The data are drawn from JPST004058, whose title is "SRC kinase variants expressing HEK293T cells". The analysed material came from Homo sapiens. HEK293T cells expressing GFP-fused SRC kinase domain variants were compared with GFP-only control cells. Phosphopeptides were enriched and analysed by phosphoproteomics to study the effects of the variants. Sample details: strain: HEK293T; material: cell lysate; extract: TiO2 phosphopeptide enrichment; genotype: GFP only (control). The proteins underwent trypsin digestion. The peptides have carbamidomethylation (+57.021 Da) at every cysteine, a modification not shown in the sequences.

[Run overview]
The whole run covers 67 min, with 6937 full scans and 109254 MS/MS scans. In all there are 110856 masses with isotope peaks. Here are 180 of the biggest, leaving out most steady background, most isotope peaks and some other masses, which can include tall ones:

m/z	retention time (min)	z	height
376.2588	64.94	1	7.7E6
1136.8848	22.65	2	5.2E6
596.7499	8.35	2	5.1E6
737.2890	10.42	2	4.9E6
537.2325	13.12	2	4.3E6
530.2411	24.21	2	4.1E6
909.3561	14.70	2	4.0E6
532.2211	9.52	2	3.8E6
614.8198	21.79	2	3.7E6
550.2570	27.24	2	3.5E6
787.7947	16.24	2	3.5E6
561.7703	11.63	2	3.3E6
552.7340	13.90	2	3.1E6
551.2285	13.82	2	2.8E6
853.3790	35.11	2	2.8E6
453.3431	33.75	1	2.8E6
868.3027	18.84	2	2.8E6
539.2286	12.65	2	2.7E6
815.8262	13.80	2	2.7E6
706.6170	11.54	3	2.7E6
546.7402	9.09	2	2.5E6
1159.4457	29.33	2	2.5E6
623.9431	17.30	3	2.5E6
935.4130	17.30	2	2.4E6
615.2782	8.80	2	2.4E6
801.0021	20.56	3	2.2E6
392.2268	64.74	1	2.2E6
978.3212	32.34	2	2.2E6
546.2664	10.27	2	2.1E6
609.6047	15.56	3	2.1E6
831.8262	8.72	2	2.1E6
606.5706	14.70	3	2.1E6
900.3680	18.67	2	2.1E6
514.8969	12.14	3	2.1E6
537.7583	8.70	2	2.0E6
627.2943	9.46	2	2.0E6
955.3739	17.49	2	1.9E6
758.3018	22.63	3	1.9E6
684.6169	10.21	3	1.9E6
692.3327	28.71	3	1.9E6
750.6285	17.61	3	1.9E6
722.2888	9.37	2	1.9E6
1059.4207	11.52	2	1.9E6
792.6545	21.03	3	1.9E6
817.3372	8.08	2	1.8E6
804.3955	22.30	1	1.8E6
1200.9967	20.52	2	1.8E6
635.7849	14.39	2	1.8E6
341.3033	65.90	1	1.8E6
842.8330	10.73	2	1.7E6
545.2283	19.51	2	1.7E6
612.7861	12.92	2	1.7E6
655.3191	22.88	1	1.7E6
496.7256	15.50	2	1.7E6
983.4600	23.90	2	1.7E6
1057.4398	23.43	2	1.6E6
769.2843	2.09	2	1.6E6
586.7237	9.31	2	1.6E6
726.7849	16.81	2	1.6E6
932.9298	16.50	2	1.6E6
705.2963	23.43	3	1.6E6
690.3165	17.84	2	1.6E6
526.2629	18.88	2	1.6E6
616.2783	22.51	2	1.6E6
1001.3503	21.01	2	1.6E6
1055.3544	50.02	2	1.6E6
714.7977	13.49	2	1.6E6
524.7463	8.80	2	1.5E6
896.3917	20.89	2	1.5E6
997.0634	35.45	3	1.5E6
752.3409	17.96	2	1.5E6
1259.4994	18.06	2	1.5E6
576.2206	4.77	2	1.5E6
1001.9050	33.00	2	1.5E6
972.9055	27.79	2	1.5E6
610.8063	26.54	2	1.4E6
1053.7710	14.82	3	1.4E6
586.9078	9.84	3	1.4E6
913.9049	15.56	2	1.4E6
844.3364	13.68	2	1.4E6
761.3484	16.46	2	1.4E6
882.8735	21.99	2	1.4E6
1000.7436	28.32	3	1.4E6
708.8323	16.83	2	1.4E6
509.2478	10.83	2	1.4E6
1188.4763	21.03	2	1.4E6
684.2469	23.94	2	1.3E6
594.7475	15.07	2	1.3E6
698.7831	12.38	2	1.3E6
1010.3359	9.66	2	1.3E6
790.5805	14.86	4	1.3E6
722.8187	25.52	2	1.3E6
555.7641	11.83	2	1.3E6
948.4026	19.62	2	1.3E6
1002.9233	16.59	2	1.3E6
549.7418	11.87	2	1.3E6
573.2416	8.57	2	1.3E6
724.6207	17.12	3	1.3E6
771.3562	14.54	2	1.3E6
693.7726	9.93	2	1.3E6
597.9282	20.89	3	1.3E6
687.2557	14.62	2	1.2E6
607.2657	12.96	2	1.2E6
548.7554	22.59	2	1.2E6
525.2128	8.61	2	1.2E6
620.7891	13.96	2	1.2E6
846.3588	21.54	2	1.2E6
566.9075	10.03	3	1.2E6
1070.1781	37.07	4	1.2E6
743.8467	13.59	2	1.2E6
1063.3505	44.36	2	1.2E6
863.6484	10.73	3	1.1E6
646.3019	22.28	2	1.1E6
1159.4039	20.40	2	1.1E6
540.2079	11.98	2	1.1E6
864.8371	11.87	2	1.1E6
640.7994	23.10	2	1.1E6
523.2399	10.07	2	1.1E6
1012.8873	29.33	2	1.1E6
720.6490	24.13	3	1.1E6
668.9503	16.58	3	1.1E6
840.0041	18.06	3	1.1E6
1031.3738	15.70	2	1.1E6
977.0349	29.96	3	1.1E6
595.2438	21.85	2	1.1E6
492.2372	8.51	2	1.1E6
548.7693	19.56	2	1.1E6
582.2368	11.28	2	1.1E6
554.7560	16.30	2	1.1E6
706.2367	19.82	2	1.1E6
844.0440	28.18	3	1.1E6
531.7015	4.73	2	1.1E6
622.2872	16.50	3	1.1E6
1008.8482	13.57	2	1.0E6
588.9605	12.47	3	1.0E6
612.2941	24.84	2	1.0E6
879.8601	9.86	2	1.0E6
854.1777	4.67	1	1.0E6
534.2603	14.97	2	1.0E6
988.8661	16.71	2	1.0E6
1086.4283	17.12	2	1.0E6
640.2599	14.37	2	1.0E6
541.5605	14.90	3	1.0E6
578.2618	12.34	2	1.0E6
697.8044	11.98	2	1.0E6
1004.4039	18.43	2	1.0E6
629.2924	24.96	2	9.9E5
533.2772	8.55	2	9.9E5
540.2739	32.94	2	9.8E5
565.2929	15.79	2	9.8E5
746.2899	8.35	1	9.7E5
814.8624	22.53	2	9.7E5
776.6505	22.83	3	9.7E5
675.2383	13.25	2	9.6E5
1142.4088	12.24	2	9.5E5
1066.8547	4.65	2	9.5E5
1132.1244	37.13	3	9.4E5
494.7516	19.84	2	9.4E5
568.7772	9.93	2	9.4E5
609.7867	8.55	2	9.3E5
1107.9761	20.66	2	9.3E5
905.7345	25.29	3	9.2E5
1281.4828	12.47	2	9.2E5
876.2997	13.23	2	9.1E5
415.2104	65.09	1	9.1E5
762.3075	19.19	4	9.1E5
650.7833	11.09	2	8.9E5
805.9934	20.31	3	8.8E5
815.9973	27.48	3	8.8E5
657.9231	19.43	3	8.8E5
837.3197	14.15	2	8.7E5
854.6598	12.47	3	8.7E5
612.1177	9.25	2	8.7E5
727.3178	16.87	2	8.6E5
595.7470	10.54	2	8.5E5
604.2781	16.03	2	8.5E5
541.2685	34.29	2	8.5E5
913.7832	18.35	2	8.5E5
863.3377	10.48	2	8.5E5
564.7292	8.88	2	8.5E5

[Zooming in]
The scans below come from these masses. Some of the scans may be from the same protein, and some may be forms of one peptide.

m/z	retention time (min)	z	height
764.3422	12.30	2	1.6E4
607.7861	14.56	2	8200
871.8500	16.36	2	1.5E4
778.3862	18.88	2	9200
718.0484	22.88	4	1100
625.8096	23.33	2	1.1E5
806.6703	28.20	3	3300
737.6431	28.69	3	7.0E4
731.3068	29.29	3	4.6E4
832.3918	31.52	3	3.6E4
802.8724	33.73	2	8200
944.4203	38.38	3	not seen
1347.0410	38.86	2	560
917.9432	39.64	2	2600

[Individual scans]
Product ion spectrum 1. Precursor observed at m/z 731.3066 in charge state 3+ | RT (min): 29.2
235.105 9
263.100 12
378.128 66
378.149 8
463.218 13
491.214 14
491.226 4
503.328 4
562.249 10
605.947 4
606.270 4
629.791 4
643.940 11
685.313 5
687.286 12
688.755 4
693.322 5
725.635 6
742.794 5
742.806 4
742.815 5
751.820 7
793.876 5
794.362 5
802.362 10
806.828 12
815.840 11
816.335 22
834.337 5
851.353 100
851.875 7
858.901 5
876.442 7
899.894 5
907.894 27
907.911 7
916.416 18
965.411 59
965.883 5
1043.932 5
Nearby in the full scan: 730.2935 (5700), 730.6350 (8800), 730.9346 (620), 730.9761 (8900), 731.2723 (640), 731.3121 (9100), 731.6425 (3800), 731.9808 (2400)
Suggested sequence: DFDIAEQNESS[Phospho]DEESLRK (50%); alternatively DFDIAEQNES[Phospho]SDEESLRK (40%)
Too few site-determining ions to place the modification firmly.
What each peak is for the first candidate:
| m/z | ion |
|---|---|
| 235.105 | a2 |
| 263.100 | b2 |
| 378.128 | b3 |
| 463.218 | a4 |
| 491.214 | b4 |
| 503.328 | y4 |
| 562.249 | b5 |
| 643.940 | y16(3+) |
| 687.286 | y11(2+) |
| 725.635 | prec-NH3(3+) |
| 742.794 | y12-NH3(2+) |
| 802.362 | y14-H3PO4(2+) |
| 806.828 | y13-H2O(2+) |
| 815.840 | y13(2+) |
| 851.353 | y14(2+) |
| 858.901 | y15-H3PO4(2+) |
| 876.442 | y7 |
| 907.894 | y15(2+) |
| 916.416 | y16-H3PO4(2+) |
| 965.411 | y16(2+) |

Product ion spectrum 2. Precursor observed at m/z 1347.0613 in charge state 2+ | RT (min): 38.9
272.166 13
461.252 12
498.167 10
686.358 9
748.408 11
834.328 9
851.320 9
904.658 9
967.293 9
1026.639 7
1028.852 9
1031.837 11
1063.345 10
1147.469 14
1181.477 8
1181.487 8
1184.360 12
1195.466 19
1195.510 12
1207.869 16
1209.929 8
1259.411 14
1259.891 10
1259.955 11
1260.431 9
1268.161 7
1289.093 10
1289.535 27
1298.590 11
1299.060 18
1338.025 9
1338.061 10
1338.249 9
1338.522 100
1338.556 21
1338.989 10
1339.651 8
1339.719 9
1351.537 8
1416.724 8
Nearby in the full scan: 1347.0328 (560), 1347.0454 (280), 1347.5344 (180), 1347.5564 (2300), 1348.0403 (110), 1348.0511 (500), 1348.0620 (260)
Suggested sequence: ESSSPESFITEEVDESSS[Phospho]PQQGTR (40%); alternatively ESSSPESFITEEVDESS[Phospho]SPQQGTR (10%); alternatively ESSSPESFITEEVDES[Phospho]SSPQQGTR (10%)
Too few site-determining ions to place the modification firmly.
What each peak is for the first candidate:
| m/z | ion |
|---|---|
| 461.252 | y4 |
| 686.358 | y6 |
| 1195.510 | y21(2+) |
| 1338.061 | prec-H2O(2+) |
| 1338.556 | prec-NH3(2+) |

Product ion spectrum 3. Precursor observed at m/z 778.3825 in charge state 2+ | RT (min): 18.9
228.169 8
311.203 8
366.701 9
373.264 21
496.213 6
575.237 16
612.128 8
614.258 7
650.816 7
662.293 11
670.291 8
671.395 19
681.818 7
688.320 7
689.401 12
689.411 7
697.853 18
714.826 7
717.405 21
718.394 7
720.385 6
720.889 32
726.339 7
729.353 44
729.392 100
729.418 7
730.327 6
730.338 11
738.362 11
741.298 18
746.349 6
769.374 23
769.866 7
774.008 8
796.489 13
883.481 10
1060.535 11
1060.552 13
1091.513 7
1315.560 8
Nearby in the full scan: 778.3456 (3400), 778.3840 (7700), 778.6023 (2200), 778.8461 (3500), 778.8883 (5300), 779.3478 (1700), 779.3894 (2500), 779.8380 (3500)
Suggested sequence: IKSS[Phospho]PS[Phospho]PEVVKPK (40%); alternatively IKS[Phospho]SPS[Phospho]PEVVKPK (20%)
Too few site-determining ions to place the modification firmly.
What each peak is for the first candidate:
| m/z | ion |
|---|---|
| 311.203 | b3-H2O |
| 496.213 | b4 |
| 662.293 | b6-H3PO4 |
| 729.392 | prec-H3PO4(2+) |
| 769.374 | prec-H2O(2+) |
| 769.866 | prec-NH3(2+) |
| 796.489 | y7 |
| 1060.552 | y9 |

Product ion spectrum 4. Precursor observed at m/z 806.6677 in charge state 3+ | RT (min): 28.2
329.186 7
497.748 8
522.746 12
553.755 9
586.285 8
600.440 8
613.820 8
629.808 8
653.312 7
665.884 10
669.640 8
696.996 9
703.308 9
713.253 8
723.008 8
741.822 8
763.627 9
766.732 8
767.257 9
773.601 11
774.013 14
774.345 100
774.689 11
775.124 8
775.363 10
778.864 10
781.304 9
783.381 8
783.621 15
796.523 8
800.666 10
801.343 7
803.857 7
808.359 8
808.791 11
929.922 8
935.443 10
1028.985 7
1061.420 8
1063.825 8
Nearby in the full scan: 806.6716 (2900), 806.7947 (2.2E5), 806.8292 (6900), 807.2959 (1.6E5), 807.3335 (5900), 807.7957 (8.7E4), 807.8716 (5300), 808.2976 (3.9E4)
Suggested sequence: no peptide assigned

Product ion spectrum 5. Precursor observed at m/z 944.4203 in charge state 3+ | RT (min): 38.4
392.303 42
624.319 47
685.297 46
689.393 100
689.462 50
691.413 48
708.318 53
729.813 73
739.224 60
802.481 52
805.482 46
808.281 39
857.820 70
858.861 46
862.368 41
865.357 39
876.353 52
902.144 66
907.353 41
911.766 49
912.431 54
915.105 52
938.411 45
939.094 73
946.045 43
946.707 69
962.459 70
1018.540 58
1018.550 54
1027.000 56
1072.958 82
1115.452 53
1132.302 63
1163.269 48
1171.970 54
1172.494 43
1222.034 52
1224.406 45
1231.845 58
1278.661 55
Suggested sequence: S[Phospho]LDNKGDTDGEDQVCVSEISIVTNR (75%); alternatively SLDNKGDT[Phospho]DGEDQVCVSEISIVTNR (15%)
Too few site-determining ions to place the modification firmly.
What each peak is for the first candidate:
| m/z | ion |
|---|---|
| 689.393 | y6 |
| 802.481 | y7 |
| 857.820 | b15(2+) |
| 907.353 | b16(2+) |
| 911.766 | prec-H3PO4(3+) |
| 938.411 | prec-H2O(3+) |
| 1018.550 | y9 |
| 1115.452 | b20(2+) |

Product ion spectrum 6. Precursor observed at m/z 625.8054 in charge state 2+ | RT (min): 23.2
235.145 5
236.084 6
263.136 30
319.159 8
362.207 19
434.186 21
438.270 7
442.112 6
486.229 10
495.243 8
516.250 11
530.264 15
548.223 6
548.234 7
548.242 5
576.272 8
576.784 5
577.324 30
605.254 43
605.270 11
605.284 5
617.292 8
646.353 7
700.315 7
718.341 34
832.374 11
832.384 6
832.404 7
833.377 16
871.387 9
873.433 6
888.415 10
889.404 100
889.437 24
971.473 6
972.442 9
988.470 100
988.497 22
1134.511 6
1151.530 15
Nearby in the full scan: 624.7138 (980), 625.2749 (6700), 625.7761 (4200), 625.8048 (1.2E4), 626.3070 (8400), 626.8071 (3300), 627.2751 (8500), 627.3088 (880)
Suggested sequence: TSAQAASSQSANK (30%)
What each peak is:
| m/z | ion |
|---|---|
| 530.264 | b6 |
| 617.292 | b7 |
| 832.384 | b9 |
| 972.442 | b11-H2O |

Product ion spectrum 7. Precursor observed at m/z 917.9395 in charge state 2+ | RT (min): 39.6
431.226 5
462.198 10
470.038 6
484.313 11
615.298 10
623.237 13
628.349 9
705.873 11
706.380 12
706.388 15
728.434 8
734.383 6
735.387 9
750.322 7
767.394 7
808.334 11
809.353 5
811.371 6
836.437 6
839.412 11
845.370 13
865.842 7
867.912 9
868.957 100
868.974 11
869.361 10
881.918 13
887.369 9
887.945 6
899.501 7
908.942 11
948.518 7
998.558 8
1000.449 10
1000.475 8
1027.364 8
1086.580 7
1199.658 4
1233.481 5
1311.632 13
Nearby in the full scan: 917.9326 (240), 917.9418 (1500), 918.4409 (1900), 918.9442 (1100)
Suggested sequence: SAVS[Phospho]PDLHITPIYEGR (60%); alternatively S[Phospho]AVSPDLHITPIYEGR (25%)
Too few site-determining ions to place the modification firmly.
What each peak is for the first candidate:
| m/z | ion |
|---|---|
| 705.873 | y12(2+) |
| 706.380 | y12(2+)+i |
| 734.383 | y6 |
| 868.957 | prec-H3PO4(2+) |
| 869.361 | b8-H2O |
| 887.369 | b8 |
| 908.942 | prec-H2O(2+) |
| 948.518 | y8 |
| 1000.449 | b9 |
| 1311.632 | b12 |

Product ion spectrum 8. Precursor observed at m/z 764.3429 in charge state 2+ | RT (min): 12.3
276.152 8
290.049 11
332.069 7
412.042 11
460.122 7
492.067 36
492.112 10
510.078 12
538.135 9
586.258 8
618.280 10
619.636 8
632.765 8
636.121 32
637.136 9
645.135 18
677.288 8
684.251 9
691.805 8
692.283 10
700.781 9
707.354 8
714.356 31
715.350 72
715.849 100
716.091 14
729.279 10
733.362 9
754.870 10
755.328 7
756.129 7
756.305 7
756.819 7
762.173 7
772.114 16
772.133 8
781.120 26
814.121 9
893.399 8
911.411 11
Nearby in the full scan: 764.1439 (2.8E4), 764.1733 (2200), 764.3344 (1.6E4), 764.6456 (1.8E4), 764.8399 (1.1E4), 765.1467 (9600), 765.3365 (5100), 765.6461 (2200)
Suggested sequence: RKGS[Phospho]DSSIPDEEK (25%); alternatively RKGSDS[Phospho]SIPDEEK (20%); alternatively RKGSDSS[Phospho]IPDEEK (10%)
Too few site-determining ions to place the modification firmly.
What each peak is for the first candidate:
| m/z | ion |
|---|---|
| 276.152 | y2 |
| 677.288 | y12-H2O(2+) |
| 715.350 | prec-H3PO4(2+) |
| 715.849 | prec-H3PO4(2+)+i |
| 755.328 | prec-H2O(2+) |
| 893.399 | b8-H2O |
| 911.411 | b8 |

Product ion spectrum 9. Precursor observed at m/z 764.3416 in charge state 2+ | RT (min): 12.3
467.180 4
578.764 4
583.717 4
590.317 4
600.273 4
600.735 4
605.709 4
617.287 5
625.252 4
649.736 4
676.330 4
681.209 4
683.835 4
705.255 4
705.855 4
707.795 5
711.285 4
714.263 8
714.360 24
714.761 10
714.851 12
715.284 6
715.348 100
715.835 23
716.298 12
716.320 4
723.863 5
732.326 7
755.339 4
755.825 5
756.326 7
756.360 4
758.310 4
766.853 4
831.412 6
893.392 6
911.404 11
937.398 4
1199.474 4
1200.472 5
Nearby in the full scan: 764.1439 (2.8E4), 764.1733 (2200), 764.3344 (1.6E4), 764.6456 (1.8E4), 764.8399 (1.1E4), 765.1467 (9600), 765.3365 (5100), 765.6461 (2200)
Suggested sequence: RKGSDS[Phospho]SIPDEEK (30%); alternatively RKGS[Phospho]DSSIPDEEK (30%)
Too few site-determining ions to place the modification firmly.
What each peak is for the first candidate:
| m/z | ion |
|---|---|
| 617.287 | y5 |
| 711.285 | b6 |
| 715.348 | prec-H3PO4(2+) |
| 755.339 | prec-H2O(2+) |
| 755.825 | prec-NH3(2+) |
| 756.326 | prec-NH3(2+)+i |
| 893.392 | b8-H2O |
| 911.404 | b8 |

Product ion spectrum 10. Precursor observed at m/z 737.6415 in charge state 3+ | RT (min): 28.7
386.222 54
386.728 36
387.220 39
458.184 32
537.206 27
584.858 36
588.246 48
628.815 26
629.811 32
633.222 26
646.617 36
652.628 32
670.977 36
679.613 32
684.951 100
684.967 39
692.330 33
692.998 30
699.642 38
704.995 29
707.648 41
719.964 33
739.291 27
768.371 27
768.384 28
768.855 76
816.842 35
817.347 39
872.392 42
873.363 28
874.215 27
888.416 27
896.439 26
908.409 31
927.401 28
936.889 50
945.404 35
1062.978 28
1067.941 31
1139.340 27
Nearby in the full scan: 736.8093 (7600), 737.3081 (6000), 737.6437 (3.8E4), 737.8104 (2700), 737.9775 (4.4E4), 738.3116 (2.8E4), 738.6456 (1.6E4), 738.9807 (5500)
Suggested sequence: SAYQEYDSDS[Phospho]DVPEELKR (35%); alternatively SAYQEYDS[Phospho]DSDVPEELKR (20%)
Too few site-determining ions to place the modification firmly.
What each peak is for the first candidate:
| m/z | ion |
|---|---|
| 386.222 | y6(2+) |
| 628.815 | y11-H3PO4(2+) |
| 684.951 | y16(3+) |
| 704.995 | prec-H3PO4(3+) |
| 816.842 | y13(2+) |
| 817.347 | y13(2+)+i |
| 936.889 | y15-NH3(2+) |
| 945.404 | y15(2+) |

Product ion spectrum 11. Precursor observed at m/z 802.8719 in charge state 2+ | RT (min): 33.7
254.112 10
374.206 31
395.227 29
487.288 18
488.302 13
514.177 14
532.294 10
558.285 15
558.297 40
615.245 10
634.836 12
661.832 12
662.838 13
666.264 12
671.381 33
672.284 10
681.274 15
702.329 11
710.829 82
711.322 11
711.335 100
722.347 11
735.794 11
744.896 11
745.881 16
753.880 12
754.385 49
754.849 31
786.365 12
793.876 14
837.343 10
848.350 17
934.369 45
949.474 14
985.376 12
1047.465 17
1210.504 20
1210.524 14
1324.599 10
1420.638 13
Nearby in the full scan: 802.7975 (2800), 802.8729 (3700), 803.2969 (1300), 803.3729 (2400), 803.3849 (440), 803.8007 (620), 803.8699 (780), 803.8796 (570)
Suggested sequence: PSPIYISSYSS[Phospho]PAR (40%); alternatively PSPIYISSYS[Phospho]SPAR (15%); alternatively PSPIYISS[Phospho]YSSPAR (10%)
Too few site-determining ions to place the modification firmly.
What each peak is for the first candidate:
| m/z | ion |
|---|---|
| 374.206 | internal-PIY |
| 395.227 | b4 |
| 558.297 | b5 |
| 661.832 | y12-H3PO4(2+) |
| 671.381 | b6 |
| 702.329 | y12-NH3(2+) |
| 710.829 | y12(2+) |
| 711.335 | y12(2+)+i |
| 753.880 | prec-H3PO4(2+) |
| 793.876 | prec-H2O(2+) |
| 934.369 | y8 |
| 949.474 | y9-H3PO4 |
| 1047.465 | y9 |
| 1210.504 | y10 |
| 1420.638 | y12 |

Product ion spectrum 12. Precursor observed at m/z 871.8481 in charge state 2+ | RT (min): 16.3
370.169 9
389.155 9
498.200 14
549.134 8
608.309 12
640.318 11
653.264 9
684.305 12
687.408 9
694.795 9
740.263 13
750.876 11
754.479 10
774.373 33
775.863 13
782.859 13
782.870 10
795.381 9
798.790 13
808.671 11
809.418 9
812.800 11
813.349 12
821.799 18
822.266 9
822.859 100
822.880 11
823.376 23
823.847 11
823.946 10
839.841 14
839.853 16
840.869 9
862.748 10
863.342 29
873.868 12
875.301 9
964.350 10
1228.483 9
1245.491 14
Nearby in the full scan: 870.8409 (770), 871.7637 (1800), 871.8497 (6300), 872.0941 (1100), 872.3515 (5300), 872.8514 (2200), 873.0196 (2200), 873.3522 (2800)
Suggested sequence: FM[Oxidation]EQSRS[Phospho]PSVSPS[Phospho]K (15%); alternatively FM[Oxidation]EQSRS[Phospho]PSVS[Phospho]PSK (15%); alternatively FM[Oxidation]EQS[Phospho]RSPSVSPS[Phospho]K (10%); alternatively FM[Oxidation]EQS[Phospho]RSPSVS[Phospho]PSK (10%)
Too few site-determining ions to place the modification firmly.
What each peak is for the first candidate:
| m/z | ion |
|---|---|
| 498.200 | y4 |
| 684.305 | y6 |
| 798.790 | b13(2+) |
| 822.859 | prec-H3PO4(2+) |
| 839.853 | prec-CH4SO(2+) |
| 863.342 | prec-NH3(2+) |
| 1228.483 | b10-NH3 |
| 1245.491 | b10 |

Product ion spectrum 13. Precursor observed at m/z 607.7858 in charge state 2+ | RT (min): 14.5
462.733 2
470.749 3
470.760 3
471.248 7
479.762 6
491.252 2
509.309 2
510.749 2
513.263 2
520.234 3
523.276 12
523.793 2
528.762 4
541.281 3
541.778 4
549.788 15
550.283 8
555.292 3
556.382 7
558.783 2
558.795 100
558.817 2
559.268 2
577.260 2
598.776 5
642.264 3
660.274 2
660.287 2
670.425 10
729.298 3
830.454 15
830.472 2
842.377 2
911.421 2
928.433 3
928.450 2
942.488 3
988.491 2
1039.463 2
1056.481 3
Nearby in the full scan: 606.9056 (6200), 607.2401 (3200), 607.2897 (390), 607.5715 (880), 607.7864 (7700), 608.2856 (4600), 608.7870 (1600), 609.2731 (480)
Suggested sequence: ASQCNVS[Phospho]LKK (99%)
What each peak is:
| m/z | ion |
|---|---|
| 479.762 | y8-H3PO4(2+) |
| 520.234 | y8-NH3(2+) |
| 523.276 | y9-H3PO4(2+) |
| 555.292 | y4 |
| 556.382 | y5-H3PO4 |
| 558.795 | prec-H3PO4(2+) |
| 598.776 | prec-H2O(2+) |
| 642.264 | b6-H2O |
| 660.274 | b6 |
| 670.425 | y6-H3PO4 |
| 729.298 | b7-H3PO4 |
| 830.454 | y7-H3PO4 |
| 842.377 | b8-H3PO4 |
| 911.421 | y7-NH3 |
| 928.433 | y7 |
| 1039.463 | y8-NH3 |
| 1056.481 | y8 |

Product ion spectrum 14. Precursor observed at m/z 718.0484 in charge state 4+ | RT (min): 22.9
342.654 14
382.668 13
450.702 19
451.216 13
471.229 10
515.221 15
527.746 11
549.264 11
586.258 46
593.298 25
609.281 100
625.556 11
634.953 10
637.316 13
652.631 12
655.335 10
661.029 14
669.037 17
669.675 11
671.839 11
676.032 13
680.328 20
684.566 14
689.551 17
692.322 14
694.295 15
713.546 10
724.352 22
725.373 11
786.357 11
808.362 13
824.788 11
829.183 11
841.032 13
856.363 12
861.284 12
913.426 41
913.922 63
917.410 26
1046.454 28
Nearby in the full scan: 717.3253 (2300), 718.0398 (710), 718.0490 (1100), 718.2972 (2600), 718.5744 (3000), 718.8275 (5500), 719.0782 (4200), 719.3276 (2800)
Suggested sequence: LHNENAEMDS[Phospho]DSSSSGTETDLHGSLR (30%); alternatively LHNENAEMDSDS[Phospho]SSSGTETDLHGSLR (15%); alternatively LHNENAEMDSDSS[Phospho]SSGTETDLHGSLR (10%)
Too few site-determining ions to place the modification firmly.
What each peak is for the first candidate:
| m/z | ion |
|---|---|
| 593.298 | y11(2+) |
| 680.328 | y13(2+) |
| 713.546 | prec-H2O(4+) |
| 808.362 | b7 |

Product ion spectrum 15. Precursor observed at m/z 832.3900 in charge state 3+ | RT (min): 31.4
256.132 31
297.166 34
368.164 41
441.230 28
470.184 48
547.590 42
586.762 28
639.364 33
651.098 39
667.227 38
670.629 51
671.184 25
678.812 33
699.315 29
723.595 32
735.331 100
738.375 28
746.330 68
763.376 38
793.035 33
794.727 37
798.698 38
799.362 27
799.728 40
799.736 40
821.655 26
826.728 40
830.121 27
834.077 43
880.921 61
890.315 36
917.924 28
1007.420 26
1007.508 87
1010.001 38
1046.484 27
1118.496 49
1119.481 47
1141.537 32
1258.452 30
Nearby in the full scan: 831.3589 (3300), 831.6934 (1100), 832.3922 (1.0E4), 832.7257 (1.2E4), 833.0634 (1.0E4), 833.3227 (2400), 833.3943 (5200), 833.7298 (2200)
Suggested sequence: RGTS[Phospho]PRPPEGGLGYSQLGDDDLK (50%); alternatively RGT[Phospho]SPRPPEGGLGYSQLGDDDLK (10%)
Too few site-determining ions to place the modification firmly.
What each peak is for the first candidate:
| m/z | ion |
|---|---|
| 297.166 | b3-H2O |
| 368.164 | b6(2+) |
| 586.762 | b11(2+) |
| 735.331 | b6 |
| 799.728 | prec-H3PO4(3+) |
| 826.728 | prec-NH3(3+) |
| 880.921 | y17(2+) |
| 1007.508 | y19(2+) |
| 1118.496 | b21(2+) |
| 1141.537 | y21(2+) |

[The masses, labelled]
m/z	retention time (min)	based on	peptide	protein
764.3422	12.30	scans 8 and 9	RKGSDS[Phospho]SIPDEEK (only a guess)	JMJD1C, if the peptide is right
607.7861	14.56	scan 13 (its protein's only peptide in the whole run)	ASQCNVS[Phospho]LKK	CTDSPL (rests on one peptide)
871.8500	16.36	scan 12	FM[Oxidation]EQSRS[Phospho]PSVSPS[Phospho]K (only a guess)	VPS50, if the peptide is right
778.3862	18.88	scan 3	IKSS[Phospho]PS[Phospho]PEVVKPK (only a guess)	JMJD1C, if the peptide is right
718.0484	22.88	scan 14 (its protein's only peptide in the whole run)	LHNENAEMDS[Phospho]DSSSSGTETDLHGSLR (only a guess)	UBE2Z, if the peptide is right (rests on one peptide)
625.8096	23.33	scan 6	TSAQAASSQSANK (only a guess)	TMEM131, if the peptide is right
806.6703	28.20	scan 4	unassigned	-
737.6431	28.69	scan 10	SAYQEYDSDS[Phospho]DVPEELKR (only a guess)	VPS50, if the peptide is right
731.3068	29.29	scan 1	DFDIAEQNESS[Phospho]DEESLRK (site uncertain)	DNAJC1
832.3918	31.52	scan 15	RGTS[Phospho]PRPPEGGLGYSQLGDDDLK (only a guess)	CDK11A (or a close relative), if the peptide is right
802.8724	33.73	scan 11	PSPIYISSYSS[Phospho]PAR (only a guess)	PKP4, if the peptide is right
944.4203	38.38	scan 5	S[Phospho]LDNKGDTDGEDQVCVSEISIVTNR (site uncertain)	AFTPH
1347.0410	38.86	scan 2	ESSSPESFITEEVDESSS[Phospho]PQQGTR (only a guess)	MGRN1, if the peptide is right
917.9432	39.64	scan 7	SAVS[Phospho]PDLHITPIYEGR (site uncertain)	PKP4